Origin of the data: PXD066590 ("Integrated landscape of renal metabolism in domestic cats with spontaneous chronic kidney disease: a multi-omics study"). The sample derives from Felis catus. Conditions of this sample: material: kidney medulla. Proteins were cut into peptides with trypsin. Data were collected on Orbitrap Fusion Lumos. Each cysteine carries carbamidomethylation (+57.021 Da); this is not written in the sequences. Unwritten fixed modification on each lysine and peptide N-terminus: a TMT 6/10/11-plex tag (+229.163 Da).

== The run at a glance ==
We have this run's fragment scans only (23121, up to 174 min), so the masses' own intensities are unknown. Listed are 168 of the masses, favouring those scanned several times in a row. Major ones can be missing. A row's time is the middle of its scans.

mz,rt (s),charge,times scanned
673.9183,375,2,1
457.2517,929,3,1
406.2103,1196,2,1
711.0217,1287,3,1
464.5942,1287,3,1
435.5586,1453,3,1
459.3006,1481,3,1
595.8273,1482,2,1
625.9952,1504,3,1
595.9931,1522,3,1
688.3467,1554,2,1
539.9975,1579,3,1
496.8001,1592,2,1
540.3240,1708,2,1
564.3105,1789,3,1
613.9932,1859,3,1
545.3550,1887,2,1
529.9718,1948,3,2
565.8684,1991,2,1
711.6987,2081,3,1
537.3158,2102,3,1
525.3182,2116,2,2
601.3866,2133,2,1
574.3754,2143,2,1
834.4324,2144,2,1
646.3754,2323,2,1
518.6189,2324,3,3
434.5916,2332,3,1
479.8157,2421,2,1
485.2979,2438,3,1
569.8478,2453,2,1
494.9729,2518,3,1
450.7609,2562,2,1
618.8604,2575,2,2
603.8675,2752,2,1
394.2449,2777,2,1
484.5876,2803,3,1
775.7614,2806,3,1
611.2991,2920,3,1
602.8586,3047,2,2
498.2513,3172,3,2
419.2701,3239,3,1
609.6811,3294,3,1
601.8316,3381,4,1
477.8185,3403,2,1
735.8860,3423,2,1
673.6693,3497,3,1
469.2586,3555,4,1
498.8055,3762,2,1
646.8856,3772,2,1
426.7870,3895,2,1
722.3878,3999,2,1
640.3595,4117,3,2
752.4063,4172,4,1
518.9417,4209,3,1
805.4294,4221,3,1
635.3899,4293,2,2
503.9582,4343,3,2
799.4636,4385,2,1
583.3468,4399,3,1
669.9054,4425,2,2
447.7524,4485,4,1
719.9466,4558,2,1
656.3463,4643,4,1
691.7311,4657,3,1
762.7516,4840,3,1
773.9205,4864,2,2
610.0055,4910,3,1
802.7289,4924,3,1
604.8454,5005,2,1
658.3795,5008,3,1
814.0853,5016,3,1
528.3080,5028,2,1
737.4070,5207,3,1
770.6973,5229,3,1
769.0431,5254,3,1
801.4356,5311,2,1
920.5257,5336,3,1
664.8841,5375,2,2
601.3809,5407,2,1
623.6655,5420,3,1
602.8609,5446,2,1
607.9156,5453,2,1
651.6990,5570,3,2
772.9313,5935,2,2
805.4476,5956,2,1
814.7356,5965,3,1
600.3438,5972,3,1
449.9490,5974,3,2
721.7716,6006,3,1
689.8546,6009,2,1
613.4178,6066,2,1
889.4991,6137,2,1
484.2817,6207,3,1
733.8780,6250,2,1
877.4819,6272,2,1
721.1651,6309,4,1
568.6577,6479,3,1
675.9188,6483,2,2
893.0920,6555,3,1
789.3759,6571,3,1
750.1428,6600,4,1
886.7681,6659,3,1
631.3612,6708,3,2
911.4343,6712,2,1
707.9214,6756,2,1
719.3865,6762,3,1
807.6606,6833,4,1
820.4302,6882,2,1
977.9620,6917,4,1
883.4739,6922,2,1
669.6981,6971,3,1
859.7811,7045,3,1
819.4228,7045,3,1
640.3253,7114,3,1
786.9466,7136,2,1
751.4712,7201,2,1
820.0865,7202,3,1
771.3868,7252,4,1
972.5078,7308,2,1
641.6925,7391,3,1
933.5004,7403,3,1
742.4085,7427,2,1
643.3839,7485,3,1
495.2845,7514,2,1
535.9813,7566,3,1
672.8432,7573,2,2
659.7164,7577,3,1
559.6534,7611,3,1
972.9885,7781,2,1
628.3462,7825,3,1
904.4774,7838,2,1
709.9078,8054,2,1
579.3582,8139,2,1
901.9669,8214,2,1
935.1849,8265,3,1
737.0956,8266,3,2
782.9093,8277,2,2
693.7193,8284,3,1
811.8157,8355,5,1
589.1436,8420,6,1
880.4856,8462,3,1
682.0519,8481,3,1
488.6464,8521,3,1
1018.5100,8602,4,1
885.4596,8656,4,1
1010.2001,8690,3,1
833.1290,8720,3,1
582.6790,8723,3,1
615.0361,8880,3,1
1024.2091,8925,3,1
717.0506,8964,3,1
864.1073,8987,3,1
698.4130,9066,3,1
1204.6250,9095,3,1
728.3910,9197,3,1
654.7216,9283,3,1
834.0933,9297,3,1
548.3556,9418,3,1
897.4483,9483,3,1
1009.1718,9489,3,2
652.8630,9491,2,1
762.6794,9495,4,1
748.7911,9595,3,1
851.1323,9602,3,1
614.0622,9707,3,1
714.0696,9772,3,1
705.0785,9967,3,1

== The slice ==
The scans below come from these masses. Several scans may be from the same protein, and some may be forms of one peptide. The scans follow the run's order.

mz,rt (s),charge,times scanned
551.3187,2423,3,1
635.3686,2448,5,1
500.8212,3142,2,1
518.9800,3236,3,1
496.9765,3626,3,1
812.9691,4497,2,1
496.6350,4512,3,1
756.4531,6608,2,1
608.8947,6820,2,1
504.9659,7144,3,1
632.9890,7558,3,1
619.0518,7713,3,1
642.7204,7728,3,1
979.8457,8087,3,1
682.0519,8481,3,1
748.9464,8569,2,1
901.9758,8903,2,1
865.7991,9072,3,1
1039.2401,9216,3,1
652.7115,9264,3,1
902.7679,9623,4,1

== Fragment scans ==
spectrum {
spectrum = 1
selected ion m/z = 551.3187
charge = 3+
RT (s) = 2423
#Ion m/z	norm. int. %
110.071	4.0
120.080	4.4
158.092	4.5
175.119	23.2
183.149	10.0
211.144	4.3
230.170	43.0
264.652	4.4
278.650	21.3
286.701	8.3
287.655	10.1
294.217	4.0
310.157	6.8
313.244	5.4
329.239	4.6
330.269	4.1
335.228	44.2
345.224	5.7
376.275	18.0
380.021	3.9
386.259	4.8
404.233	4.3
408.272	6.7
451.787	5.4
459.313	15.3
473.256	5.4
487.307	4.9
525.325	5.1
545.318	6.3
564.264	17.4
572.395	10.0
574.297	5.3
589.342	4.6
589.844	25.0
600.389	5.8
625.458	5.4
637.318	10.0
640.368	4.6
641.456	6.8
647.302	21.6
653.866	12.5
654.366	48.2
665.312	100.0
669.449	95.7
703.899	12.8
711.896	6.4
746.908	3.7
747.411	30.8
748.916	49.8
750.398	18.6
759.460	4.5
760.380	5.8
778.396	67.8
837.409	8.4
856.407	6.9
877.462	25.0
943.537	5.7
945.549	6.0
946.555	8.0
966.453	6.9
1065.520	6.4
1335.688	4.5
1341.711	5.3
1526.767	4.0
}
Rank 1: KVESFEEVAR
P(correct): 0.99
Source protein: D-amino-acid oxidase (DAO, A0ABI8ACL7)
Peak assignments: 654.366: b7(2+); 230.170: cleaved tag; 589.844: b6(2+); 175.119: y1; 703.899: b8(2+); 837.409: y7; 966.453: y8; 408.272: b3(2+); 1065.520: y9; 545.318: prec-H2O(3+); 345.224: y3; 451.787: b4(2+); 525.325: b5(2+); 158.092: y1-NH3; 120.080: F immonium; 294.217: b1(2+)

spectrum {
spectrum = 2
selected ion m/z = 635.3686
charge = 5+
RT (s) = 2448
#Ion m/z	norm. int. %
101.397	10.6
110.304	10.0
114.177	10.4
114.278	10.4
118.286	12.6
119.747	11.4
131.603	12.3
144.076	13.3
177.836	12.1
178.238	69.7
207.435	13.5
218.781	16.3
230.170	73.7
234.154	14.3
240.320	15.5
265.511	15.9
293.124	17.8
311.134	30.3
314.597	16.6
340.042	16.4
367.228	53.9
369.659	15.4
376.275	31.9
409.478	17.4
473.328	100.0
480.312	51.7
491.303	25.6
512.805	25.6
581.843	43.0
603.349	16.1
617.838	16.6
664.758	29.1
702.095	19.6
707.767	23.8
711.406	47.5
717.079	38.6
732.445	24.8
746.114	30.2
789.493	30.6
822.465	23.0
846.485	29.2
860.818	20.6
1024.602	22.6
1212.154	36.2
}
Rank 1: HLLDNDDEGKPVKPPTQQPK
P(correct): 0.99
Source protein: Calpastatin (CAST, A0ABI7WUM1)
Peak assignments: 473.328: y2; 230.170: cleaved tag; 367.228: b1; 480.312: b2; 717.079: b13(3+); 376.275: y1; 789.493: y10(2+); 746.114: y14(3+); 664.758: y12(3+); 512.805: y7(2+); 732.445: y9-NH3(2+); 707.767: y13(3+); 822.465: b5; 1024.602: y7; 860.818: y17(3+)

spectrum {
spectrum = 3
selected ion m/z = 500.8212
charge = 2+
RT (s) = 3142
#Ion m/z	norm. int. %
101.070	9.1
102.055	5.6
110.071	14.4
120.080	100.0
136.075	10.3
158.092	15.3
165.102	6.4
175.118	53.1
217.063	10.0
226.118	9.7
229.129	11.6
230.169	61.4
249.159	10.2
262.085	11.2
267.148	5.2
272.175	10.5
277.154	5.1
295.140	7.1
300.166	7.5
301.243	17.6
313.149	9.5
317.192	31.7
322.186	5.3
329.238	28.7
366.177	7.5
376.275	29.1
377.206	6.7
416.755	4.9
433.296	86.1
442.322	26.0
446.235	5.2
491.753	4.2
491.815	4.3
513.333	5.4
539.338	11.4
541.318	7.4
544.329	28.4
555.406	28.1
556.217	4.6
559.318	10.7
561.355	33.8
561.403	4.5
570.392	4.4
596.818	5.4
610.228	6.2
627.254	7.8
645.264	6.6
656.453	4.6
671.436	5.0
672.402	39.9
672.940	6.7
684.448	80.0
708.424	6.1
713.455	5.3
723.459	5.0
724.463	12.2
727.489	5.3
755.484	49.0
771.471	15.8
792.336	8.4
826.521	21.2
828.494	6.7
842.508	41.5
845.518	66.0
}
Rank 1: VLLEAAR
P(correct): 0.99
Source protein: Aldehyde dehydrogenase domain-containing protein (ALDH9A1, A0ABI7W1M2)
Peak assignments: 684.448: b4; 230.169: cleaved tag; 175.118: y1; 755.484: b5; 672.402: y6; 317.192: y3; 329.238: b1; 555.406: b3; 442.322: b2; 826.521: b6; 301.243: a1; 158.092: y1-NH3; 229.129: y2-NH3; 559.318: y5; 300.166: y3-NH3; 102.055: E immonium; 727.489: a5; 446.235: y4; 656.453: a4; 491.815: prec-H2O(2+)

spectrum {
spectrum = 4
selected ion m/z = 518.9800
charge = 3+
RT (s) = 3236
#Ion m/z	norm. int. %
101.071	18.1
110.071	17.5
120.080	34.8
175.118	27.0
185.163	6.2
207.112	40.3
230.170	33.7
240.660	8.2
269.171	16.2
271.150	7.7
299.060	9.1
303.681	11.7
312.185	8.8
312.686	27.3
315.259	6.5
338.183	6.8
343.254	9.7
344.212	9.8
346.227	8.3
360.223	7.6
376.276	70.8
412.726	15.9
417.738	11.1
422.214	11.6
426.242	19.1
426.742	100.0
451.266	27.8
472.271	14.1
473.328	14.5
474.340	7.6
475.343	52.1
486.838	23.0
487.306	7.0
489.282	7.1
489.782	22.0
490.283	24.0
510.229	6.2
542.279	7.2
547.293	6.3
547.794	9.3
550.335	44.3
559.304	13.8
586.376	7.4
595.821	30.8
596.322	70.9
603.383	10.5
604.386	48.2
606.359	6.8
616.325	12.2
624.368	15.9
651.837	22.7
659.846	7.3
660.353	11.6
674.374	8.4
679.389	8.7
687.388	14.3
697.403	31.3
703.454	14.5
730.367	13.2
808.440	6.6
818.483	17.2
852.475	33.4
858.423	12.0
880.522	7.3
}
Rank 1: LHGSLDVEVK
P(correct): 0.99
Source protein: Lipopolysaccharide-binding protein (LBP, A0ABI8A2Q5)
Peak assignments: 426.742: b6(2+); 376.276: y1; 475.343: y2; 604.386: y3; 230.170: cleaved tag; 852.475: b6; 312.686: b4(2+); 110.071: H immonium; 818.483: y5; 269.171: b3(2+); 624.368: b4; 703.454: y4; 303.681: b4-H2O(2+); 417.738: b6-H2O(2+); 343.254: b1; 240.660: b2(2+); 360.223: b5-H2O(2+); 586.376: y3-H2O; 606.359: b4-H2O; 315.259: a1

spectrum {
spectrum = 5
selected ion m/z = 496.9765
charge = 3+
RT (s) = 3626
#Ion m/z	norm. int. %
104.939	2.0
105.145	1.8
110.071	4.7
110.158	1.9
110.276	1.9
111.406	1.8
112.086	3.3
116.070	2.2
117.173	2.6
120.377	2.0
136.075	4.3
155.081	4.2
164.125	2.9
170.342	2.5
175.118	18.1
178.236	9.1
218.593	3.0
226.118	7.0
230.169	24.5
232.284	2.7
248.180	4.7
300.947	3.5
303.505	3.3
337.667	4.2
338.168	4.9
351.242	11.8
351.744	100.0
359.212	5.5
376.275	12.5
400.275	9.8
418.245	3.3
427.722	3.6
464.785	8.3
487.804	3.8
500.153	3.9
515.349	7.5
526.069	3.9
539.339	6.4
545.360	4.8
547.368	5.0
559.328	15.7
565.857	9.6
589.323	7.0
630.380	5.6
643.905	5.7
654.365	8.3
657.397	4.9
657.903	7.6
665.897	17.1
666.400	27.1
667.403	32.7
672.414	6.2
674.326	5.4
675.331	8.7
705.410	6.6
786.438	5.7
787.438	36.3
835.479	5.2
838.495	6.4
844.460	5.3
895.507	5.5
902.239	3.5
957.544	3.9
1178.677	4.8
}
Rank 1: ESILDGLKR
P(correct): 0.50
Other possibilities: ESLIDGIKR, probability 0.50
Leucine and isoleucine cannot be told apart here.
Source protein: S-adenosyl-L-homocysteine hydrolase NAD binding domain-containing protein (AHCY, A0ABI7Z0G6)
Peak assignments (top candidate): 351.744: y4(2+); 787.438: b5; 230.169: cleaved tag; 175.118: y1; 559.328: b3; 565.857: y8(2+); 657.903: b8(2+); 515.349: y2-NH3; 672.414: b4; 359.212: b1; 844.460: b6; 957.544: b7; 112.086: R-NH3 immonium; 418.245: a2

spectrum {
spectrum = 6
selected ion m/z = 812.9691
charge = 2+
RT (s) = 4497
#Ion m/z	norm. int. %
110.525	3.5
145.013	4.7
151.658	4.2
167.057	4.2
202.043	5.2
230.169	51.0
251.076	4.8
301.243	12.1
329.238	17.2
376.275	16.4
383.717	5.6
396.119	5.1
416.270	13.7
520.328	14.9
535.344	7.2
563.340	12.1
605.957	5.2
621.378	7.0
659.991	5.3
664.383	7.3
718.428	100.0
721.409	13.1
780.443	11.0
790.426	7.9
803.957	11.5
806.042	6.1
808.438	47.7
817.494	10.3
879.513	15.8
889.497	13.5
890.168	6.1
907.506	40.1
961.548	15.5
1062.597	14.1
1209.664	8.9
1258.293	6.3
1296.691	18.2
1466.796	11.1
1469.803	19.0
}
Rank 1: VSFTGSVPTGSK
P(correct): 0.99
Source protein: Aldehyde dehydrogenase domain-containing protein (ALDH9A1, A0ABI7W1M2)
Peak assignments: 718.428: y5; 230.169: cleaved tag; 808.438: b6; 907.506: b7; 1296.691: y11; 329.238: b1; 376.275: y1; 879.513: a7; 961.548: y8; 520.328: y3; 1062.597: y9; 416.270: b2; 889.497: b7-H2O; 721.409: b5; 563.340: b3; 301.243: a1; 803.957: prec-H2O(2+); 780.443: a6; 817.494: y6; 1209.664: y10; 790.426: b6-H2O; 664.383: b4; 535.344: a3; 621.378: y4

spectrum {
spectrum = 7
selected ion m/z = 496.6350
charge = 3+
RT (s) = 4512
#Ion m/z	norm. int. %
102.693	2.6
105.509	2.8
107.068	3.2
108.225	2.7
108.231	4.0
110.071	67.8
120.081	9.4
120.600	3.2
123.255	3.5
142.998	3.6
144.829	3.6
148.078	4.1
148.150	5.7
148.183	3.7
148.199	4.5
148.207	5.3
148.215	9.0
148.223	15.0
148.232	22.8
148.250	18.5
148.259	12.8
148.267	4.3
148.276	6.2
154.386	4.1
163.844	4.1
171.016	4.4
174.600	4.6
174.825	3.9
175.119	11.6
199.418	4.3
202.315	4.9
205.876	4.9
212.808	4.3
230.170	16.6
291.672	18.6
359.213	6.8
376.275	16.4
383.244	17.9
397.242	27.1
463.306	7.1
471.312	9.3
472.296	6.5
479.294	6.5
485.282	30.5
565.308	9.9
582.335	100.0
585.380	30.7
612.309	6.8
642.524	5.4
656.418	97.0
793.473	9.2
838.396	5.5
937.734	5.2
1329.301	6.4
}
Rank 1: ELLAHLPPVNR
P(correct): 0.99
Source protein: ArfGAP with RhoGAP domain, ankyrin repeat and PH domain 1 (ARAP1, A0ABI7ZJL3)
Peak assignments: 582.335: y5; 656.418: b4; 110.071: H immonium; 585.380: b3; 485.282: y4; 397.242: b5(2+); 291.672: y5(2+); 230.170: cleaved tag; 175.119: y1; 565.308: y5-NH3; 793.473: b5; 359.213: b1; 472.296: b2

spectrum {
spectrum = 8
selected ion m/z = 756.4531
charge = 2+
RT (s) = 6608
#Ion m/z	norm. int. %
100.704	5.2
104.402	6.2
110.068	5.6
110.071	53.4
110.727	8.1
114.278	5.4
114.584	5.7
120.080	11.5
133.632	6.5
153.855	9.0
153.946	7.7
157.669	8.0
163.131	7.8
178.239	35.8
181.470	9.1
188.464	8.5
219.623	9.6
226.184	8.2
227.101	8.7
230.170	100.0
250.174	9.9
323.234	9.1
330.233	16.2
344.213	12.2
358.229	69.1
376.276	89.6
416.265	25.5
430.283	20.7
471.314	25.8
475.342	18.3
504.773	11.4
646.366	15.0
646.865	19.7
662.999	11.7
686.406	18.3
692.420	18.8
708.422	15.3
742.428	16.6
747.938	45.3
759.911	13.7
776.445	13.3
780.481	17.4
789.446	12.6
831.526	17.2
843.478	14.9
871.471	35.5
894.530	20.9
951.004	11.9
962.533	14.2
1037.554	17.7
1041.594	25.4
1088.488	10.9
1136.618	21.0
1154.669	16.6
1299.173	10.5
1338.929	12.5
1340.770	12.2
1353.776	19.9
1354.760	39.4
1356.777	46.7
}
Rank 1: QIFNGTFVK
P(correct): 0.99
Source protein: Large ribosomal subunit protein uL30 (RPL7, A0ABI7W764)
Peak assignments: 230.170: cleaved tag; 376.276: y1; 358.229: b1; 747.938: prec-NH3(2+); 471.314: b2; 1041.594: y7; 1136.618: b8; 894.530: y6; 475.342: y2; 1037.554: b7; 780.481: y5; 1154.669: y8; 330.233: a1; 789.446: b5; 120.080: F immonium

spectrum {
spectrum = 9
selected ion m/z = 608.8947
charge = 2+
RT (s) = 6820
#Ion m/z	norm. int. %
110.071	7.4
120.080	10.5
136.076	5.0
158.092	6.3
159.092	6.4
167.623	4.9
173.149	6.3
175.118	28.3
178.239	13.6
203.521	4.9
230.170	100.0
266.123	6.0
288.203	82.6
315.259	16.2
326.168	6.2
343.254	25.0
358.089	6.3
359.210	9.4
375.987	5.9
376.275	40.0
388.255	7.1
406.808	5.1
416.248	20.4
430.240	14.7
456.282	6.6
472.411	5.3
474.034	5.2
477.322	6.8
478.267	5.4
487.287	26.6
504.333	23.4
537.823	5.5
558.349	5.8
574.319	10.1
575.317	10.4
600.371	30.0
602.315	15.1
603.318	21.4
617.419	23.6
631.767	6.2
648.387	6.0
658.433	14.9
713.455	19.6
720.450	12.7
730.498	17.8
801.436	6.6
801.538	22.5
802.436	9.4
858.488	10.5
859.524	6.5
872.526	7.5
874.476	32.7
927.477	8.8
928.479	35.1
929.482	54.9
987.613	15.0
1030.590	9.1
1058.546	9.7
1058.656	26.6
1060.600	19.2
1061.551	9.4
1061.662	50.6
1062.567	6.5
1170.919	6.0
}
Rank 1: WALIAGK
P(correct): 0.85
Other possibilities: WAILAGK, probability 0.10
Leucine and isoleucine cannot be told apart here.
Source protein: SH3 domain-containing protein (NEB, A0ABI7YAZ2)
Peak assignments (top candidate): 230.170: cleaved tag; 376.275: y1; 600.371: b3; 487.287: b2; 617.419: y4; 504.333: y3; 801.538: y6; 416.248: b1; 713.455: b4; 730.498: y5; 388.255: a1; 159.092: W immonium

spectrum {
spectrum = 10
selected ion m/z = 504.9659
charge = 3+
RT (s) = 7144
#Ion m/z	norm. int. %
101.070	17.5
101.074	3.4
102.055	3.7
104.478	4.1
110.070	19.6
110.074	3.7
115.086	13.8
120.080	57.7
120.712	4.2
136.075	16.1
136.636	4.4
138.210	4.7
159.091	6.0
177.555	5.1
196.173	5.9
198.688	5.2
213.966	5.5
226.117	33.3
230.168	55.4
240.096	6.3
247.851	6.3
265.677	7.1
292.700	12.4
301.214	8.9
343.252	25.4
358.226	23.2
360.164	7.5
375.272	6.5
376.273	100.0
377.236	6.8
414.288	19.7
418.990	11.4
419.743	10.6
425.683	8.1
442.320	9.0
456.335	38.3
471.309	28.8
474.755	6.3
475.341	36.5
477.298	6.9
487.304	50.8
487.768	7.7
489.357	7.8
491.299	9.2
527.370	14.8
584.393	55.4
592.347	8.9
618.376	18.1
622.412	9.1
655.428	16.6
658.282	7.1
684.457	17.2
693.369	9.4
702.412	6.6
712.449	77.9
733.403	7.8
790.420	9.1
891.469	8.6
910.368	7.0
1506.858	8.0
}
Rank 1: no reliable match

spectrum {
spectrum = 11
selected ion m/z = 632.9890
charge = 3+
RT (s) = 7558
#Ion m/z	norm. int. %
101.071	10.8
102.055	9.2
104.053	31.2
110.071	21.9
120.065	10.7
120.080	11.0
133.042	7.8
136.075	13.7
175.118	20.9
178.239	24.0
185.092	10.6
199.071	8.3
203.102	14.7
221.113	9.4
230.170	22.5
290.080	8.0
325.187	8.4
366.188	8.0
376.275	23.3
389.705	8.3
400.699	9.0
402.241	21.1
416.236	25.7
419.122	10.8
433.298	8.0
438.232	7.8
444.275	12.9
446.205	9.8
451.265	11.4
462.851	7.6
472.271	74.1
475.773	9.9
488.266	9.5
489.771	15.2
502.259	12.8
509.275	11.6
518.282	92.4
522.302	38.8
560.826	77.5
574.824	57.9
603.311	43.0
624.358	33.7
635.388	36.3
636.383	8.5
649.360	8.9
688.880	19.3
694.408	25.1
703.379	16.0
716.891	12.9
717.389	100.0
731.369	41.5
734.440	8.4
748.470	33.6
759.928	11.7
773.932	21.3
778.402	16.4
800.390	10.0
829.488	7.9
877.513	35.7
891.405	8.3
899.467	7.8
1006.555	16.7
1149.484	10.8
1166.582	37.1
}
Rank 1: GGQMQCEELIAYLR
P(correct): 0.99
Source protein: Integrin subunit alpha V (ITGAV, A0ABI7YCS4)
Peak assignments: 472.271: b3; 603.311: b4; 731.369: b5; 522.302: y4; 1166.582: y9; 635.388: y5; 877.513: y7; 748.470: y6; 104.053: M immonium; 230.170: cleaved tag; 175.118: y1; 1006.555: y8; 703.379: a5; 136.075: Y immonium; 444.275: a3; 451.265: y3; 419.122: int. CEE; 101.071: Q immonium; 1149.484: b8; 102.055: E immonium; 891.405: b6; 133.042: C(cam) immonium

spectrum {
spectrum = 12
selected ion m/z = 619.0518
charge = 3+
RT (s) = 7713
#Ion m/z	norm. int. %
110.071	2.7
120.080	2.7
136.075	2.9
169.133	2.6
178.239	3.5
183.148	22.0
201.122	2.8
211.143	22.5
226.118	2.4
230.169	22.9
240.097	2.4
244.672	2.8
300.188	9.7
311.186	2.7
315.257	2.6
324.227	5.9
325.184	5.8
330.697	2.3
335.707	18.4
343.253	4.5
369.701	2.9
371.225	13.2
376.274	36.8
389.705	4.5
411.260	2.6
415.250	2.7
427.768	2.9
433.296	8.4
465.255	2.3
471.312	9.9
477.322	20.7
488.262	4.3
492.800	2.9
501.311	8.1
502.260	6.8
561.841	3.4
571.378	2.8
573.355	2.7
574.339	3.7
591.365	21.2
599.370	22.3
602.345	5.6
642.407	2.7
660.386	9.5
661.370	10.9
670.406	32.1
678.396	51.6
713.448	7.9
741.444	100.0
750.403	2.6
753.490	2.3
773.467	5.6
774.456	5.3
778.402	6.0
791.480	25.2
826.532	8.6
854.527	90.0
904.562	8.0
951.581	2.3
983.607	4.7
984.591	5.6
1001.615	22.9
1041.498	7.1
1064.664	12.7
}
Rank 1: LQQAALPLLSNTK
P(correct): 0.99
Source protein: chymotrypsin (LOC101091168, A0ABI7W2C9)
Peak assignments: 741.444: b5; 854.527: b6; 678.396: y4; 376.274: y1; 670.406: b4; 791.480: y5; 230.169: cleaved tag; 1001.615: y7; 211.143: int. LP; 599.370: b3; 183.148: int. LP-CO; 591.365: y3; 477.322: y2; 1064.664: b8; 661.370: y4-NH3; 471.312: b2; 660.386: y4-H2O; 826.532: a6; 501.311: y7(2+); 904.562: y6; 713.448: a5; 324.227: int. LPL; 984.591: y7-NH3; 773.467: y5-H2O; 774.456: y5-NH3; 983.607: y7-H2O; 343.253: b1; 574.339: y3-NH3; 492.800: y7-NH3(2+); 571.378: a3; 201.122: int. LS; 573.355: y3-H2O; 411.260: int. PLLS; 315.257: a1; 330.697: y4-H2O(2+); 951.581: b7

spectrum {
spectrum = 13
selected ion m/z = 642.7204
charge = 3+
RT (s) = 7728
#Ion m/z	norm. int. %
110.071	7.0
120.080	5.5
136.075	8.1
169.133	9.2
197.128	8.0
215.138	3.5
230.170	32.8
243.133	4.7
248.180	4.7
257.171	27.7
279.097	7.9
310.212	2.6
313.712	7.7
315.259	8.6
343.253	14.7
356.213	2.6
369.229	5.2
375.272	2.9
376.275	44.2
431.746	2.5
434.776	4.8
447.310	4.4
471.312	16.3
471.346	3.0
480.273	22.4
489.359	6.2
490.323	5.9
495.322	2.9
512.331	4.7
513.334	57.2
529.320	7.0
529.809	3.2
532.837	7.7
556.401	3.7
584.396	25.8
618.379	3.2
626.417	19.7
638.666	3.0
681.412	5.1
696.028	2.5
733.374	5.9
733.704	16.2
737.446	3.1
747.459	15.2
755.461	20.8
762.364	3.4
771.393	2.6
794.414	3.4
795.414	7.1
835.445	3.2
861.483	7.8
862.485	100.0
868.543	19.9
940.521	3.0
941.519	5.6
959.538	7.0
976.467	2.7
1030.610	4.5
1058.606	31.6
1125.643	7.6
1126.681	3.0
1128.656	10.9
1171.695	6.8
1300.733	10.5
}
Rank 1: IQLYDPVLEIHK
P(correct): 0.99
Source protein: Lipopolysaccharide-binding protein (LBP, A0ABI8A2Q5)
Peak assignments: 862.485: b5; 513.334: y2; 376.275: y1; 230.170: cleaved tag; 1058.606: b7; 257.171: y2(2+); 584.396: b3; 755.461: y4; 868.543: y5; 626.417: y3; 471.312: b2; 747.459: b4; 343.253: b1; 1300.733: b9; 169.133: int. PV-CO; 315.259: a1; 136.075: Y immonium; 197.128: int. PV; 279.097: int. YD; 313.712: y3(2+); 532.837: y7(2+); 110.071: H immonium; 959.538: b6; 1171.695: b8; 941.519: b6-H2O; 369.229: y4-H2O(2+); 434.776: y5(2+); 243.133: int. LE; 1030.610: a7; 556.401: a3; 215.138: int. LE-CO; 737.446: y4-H2O; 495.322: y2-H2O; 310.212: int. PVL

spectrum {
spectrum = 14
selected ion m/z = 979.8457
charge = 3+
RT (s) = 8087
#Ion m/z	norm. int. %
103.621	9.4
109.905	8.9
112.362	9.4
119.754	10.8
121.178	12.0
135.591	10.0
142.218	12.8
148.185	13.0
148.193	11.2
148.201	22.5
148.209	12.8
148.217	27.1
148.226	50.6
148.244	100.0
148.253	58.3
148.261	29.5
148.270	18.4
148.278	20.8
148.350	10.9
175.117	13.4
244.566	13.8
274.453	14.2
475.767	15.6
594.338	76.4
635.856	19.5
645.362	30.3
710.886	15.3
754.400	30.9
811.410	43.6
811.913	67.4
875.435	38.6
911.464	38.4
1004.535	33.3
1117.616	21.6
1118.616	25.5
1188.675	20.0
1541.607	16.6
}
Rank 1: KVEEQDTMSDQALEALSASLGTR
P(correct): 0.90
Source protein: Calpastatin (CAST, A0ABI7WUM1)
Peak assignments: 594.338: b6(2+); 811.913: b10(2+) 13C; 811.410: b10(2+); 875.435: b11(2+); 1004.535: y10; 1118.616: y11 13C; 1117.616: y11; 1188.675: y12; 635.856: b7-H2O(2+); 175.117: y1

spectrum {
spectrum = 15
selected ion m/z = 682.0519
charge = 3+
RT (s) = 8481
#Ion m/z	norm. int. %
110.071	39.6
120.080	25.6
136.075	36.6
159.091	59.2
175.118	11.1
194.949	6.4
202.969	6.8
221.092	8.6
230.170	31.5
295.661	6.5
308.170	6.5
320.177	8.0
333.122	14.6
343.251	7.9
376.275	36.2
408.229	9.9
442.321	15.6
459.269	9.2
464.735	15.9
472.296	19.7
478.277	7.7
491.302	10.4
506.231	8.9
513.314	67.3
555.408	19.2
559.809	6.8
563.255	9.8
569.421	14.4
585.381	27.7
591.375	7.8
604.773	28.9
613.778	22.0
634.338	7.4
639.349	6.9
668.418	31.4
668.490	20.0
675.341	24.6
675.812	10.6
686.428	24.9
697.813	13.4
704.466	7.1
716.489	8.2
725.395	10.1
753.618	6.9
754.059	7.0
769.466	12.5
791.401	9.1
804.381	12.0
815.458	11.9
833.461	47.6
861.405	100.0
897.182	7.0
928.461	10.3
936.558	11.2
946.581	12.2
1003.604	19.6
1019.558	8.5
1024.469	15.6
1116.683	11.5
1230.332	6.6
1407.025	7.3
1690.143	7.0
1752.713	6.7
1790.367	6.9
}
Rank 1: VLLIYDGIHYDPLQR
P(correct): 0.99
Source protein: Ubiquitin thioesterase OTU (YOD1, A0ABI7W5Y6)
Peak assignments: 513.314: y4; 110.071: H immonium; 136.075: Y immonium; 230.170: cleaved tag; 668.490: b4; 1003.604: b7; 555.408: b3; 464.735: y7(2+); 442.321: b2; 946.581: b6; 1116.683: b8; 175.118: y1; 928.461: y7; 791.401: y6; 308.170: int. GIH

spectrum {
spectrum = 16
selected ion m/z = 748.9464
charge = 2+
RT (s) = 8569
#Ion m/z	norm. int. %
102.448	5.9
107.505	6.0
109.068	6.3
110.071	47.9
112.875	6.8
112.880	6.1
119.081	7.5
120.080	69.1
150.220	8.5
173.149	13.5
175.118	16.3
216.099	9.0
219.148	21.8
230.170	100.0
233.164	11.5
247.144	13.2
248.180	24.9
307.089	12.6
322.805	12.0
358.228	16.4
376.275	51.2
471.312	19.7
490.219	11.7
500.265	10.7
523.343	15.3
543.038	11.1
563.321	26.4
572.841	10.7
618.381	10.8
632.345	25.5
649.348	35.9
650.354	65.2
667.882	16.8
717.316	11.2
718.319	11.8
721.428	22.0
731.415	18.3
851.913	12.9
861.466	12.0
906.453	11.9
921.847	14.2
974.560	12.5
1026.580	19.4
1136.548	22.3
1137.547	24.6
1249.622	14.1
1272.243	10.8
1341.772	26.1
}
Rank 1: QLFENLFK
P(correct): 0.90
Source protein: AFG1 like ATPase (AFG1L, A0ABI7VWS7)
Peak assignments: 230.170: cleaved tag; 120.080: F immonium; 376.275: y1; 471.312: b2; 1026.580: y6; 358.228: b1; 523.343: y2; 861.466: b5; 618.381: b3

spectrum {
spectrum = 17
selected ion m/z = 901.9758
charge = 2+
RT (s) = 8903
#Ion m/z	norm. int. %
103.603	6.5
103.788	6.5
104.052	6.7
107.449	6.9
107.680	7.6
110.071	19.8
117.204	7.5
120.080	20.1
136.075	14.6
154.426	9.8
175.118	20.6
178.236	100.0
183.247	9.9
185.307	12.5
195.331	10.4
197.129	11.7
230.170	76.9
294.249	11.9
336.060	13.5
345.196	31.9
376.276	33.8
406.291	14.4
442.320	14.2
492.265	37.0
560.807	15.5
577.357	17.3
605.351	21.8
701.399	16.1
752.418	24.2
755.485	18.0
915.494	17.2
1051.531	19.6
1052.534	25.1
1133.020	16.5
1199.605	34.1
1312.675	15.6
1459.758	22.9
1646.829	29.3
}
Rank 1: DFLFLGANVQYMR
P(correct): 0.90
Source protein: Lipopolysaccharide-binding protein (LBP, A0ABI8A2Q5)
Peak assignments: 230.170: cleaved tag; 492.265: b2; 345.196: b1; 1052.534: y9 13C; 752.418: b4; 605.351: b3; 175.118: y1; 120.080: F immonium; 1051.531: y9; 577.357: a3; 136.075: Y immonium; 104.052: M immonium

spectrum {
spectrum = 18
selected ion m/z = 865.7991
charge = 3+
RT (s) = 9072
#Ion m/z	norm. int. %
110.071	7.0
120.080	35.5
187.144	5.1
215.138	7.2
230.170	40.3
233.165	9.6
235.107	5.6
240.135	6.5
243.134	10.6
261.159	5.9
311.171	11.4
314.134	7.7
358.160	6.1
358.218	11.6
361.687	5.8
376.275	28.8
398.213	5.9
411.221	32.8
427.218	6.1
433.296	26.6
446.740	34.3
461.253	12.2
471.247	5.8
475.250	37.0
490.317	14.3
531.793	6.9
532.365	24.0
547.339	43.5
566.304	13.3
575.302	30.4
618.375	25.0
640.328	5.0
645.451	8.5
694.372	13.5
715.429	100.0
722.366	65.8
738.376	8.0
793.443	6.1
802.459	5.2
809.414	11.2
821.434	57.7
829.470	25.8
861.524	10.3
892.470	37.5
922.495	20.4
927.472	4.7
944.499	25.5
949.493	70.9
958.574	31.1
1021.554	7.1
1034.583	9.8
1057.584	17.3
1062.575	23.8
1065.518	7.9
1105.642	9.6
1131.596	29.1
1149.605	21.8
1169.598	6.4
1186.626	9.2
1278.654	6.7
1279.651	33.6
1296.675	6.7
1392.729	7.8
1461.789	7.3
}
Rank 1: GGSSGFVAGLSFLELDNPAGNK
P(correct): 0.99
Source protein: Complement component C7 (C7, A0ABI7YWA4)
Peak assignments: 715.429: y5; 949.493: b9; 722.366: b6; 821.434: b7; 547.339: y3; 230.170: cleaved tag; 892.470: b8; 120.080: F immonium; 575.302: b5; 1131.596: b11-H2O; 376.275: y1; 829.470: y6; 944.499: y7; 618.375: y4; 1062.575: b10; 1149.605: b11; 1057.584: y8; 490.317: y2; 694.372: a6; 358.218: y5(2+); 243.134: int. LE; 1034.583: a10; 233.165: int. FL-CO; 1186.626: y9; 215.138: int. LE-CO; 1278.654: b12-H2O; 1296.675: b12; 1169.598: y9-NH3; 358.160: int. ELD; 793.443: a7; 261.159: int. FL; 471.247: int. LELD; 235.107: int. SF; 927.472: y7-NH3

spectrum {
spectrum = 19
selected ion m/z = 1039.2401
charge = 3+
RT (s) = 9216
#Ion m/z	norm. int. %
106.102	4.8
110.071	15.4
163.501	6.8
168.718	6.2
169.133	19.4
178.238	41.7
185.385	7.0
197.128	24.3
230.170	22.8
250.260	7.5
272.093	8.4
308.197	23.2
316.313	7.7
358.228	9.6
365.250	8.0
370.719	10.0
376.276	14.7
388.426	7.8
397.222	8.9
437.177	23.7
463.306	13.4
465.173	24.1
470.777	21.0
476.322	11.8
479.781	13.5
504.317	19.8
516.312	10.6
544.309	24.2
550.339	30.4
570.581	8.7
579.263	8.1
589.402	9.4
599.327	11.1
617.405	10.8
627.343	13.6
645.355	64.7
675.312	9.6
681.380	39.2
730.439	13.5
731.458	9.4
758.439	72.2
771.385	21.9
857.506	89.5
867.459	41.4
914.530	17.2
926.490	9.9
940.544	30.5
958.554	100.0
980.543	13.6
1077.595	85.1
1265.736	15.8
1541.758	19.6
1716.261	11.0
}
Rank 1: AGWTIVTPPIPVIPDDHPLWMSSK
P(correct): 0.99
Source protein: Glycine amidinotransferase (GATM, A0ABI8A4C5)
Peak assignments: 958.554: b7; 857.506: b6; 1077.595: y7; 758.439: b5; 645.355: b4; 867.459: y5; 681.380: y4; 940.544: b7-H2O; 550.339: y3; 197.128: int. PV; 544.309: b3; 465.173: int. PDDH; 308.197: int. PPI; 230.170: cleaved tag; 771.385: y11(2+); 504.317: int. PPIPV; 1541.758: y11; 169.133: int. PV-CO; 1265.736: b10; 110.071: H immonium; 376.276: y1; 627.343: b4-H2O; 980.543: y6; 730.439: a5; 463.306: y2; 617.405: int. PPIPVI; 516.312: a3; 358.228: b2; 675.312: int. PDDHPL; 397.222: int. PLW

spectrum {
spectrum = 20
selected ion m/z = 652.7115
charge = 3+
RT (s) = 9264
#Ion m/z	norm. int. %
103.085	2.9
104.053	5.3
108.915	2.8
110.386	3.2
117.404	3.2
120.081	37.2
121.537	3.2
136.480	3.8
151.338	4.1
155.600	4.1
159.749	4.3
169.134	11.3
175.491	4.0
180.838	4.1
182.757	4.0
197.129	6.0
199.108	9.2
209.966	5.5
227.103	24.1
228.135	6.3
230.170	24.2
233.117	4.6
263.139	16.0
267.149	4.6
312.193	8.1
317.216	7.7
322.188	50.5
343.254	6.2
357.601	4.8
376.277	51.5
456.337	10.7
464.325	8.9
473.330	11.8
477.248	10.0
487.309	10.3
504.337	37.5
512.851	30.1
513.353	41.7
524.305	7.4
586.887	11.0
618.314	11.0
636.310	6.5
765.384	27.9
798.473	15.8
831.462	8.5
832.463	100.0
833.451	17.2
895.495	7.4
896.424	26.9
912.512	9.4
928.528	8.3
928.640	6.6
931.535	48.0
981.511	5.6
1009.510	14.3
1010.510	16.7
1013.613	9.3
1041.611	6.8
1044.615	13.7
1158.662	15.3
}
Rank 1: LLSSSDVLNFFQK
P(correct): 0.99
Source protein: Kynurenine 3-monooxygenase (KMO, A0ABI7WF44)
Peak assignments: 832.463: b6; 376.277: y1; 931.535: b7; 504.337: y2; 120.081: F immonium; 230.170: cleaved tag; 798.473: y4; 1158.662: b9; 1044.615: b8; 456.337: b2; 487.309: y2-NH3; 912.512: y5; 895.495: y5-NH3; 228.135: int. LN; 343.254: b1

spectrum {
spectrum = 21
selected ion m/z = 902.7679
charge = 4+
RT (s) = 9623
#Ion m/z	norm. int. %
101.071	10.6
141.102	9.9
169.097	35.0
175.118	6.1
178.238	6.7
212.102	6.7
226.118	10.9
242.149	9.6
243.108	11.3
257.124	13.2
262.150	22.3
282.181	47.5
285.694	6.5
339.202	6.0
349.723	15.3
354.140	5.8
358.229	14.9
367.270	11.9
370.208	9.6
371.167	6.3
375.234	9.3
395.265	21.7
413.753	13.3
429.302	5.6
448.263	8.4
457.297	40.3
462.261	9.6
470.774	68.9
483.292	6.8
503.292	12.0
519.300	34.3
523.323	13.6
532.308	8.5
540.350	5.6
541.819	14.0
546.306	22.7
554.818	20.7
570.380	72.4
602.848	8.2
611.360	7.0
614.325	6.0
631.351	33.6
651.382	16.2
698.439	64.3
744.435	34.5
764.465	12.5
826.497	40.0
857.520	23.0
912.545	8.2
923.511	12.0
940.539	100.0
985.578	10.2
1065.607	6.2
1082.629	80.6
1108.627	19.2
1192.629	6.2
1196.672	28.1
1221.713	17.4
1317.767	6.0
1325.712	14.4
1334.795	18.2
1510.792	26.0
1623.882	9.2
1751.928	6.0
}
Rank 1: QVIQQNPALLPALLQQLGQENPQLLQQISR
P(correct): 0.99
Source protein: UV excision repair protein RAD23 (RAD23A, A0ABI8ARV7)
Peak assignments: 940.539: b6; 1082.629: y9; 570.380: b3; 698.439: b4; 282.181: int. PAL; 457.297: b2; 826.497: b5; 169.097: int. PA; 744.435: y6; 631.351: y5; 1196.672: y10; 1510.792: y13; 857.520: y7; 262.150: y2; 395.265: int. PALL; 1108.627: b8; 1334.795: b10; 1221.713: b9; 651.382: int. PALLQQ; 358.229: b1; 1325.712: y11; 541.819: y9(2+); 523.323: int. PALLQ; 257.124: int. QQ; 923.511: b6-NH3; 503.292: y4; 243.108: int. QN; 226.118: int. PQ; 101.071: Q immonium; 985.578: y8; 141.102: int. PA-CO; 242.149: int. IQ; 370.208: int. IQQ; 375.234: y3; 1623.882: y14; 912.545: a6; 483.292: int. LLQQ; 212.102: int. NP; 371.167: int. QQN; 1065.607: y9-NH3; 175.118: y1; 614.325: y5-NH3; 1751.928: y15; 1317.767: b10-NH3; 339.202: int. PQL; 429.302: a2

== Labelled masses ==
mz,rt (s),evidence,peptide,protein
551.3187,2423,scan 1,KVESFEEVAR,DAO
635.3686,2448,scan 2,HLLDNDDEGKPVKPPTQQPK,CAST
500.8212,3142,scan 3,VLLEAAR,ALDH9A1
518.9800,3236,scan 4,LHGSLDVEVK,LBP
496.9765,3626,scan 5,ESILDGLKR (I or L uncertain),AHCY
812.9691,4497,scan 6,VSFTGSVPTGSK,ALDH9A1
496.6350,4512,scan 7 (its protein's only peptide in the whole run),ELLAHLPPVNR,ARAP1 (rests on one peptide)
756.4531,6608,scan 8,QIFNGTFVK,RPL7
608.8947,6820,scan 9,WALIAGK,NEB
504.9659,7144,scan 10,unknown,-
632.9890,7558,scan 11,GGQMQCEELIAYLR,ITGAV
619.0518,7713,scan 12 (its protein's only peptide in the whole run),LQQAALPLLSNTK,chymotrypsin (A0ABI7W2C9) (rests on one peptide)
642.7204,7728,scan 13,IQLYDPVLEIHK,LBP
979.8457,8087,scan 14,KVEEQDTMSDQALEALSASLGTR,CAST
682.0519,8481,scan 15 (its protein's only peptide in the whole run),VLLIYDGIHYDPLQR,YOD1 (rests on one peptide)
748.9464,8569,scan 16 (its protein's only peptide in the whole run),QLFENLFK,AFG1L (rests on one peptide)
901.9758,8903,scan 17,DFLFLGANVQYMR,LBP
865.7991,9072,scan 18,GGSSGFVAGLSFLELDNPAGNK,Complement component C7 (A0ABI7YWA4)
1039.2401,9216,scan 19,AGWTIVTPPIPVIPDDHPLWMSSK,GATM
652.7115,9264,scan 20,LLSSSDVLNFFQK,KMO
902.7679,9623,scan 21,QVIQQNPALLPALLQQLGQENPQLLQQISR,RAD23A

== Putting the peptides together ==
- Scans 2 and 14: 2 peptides of Calpastatin (CAST, A0ABI7WUM1). These scans cover residues 364-386 and 705-724 of its 799 residues.
- Scans 3 and 6: 2 peptides of Aldehyde dehydrogenase domain-containing protein (ALDH9A1, A0ABI7W1M2). These scans cover residues 100-106 and 252-263 of its 518 residues.
- Scans 4, 13 and 17: 3 peptides of Lipopolysaccharide-binding protein (LBP, A0ABI8A2Q5). These scans cover residues 125-134 and 472-496 of its 497 residues.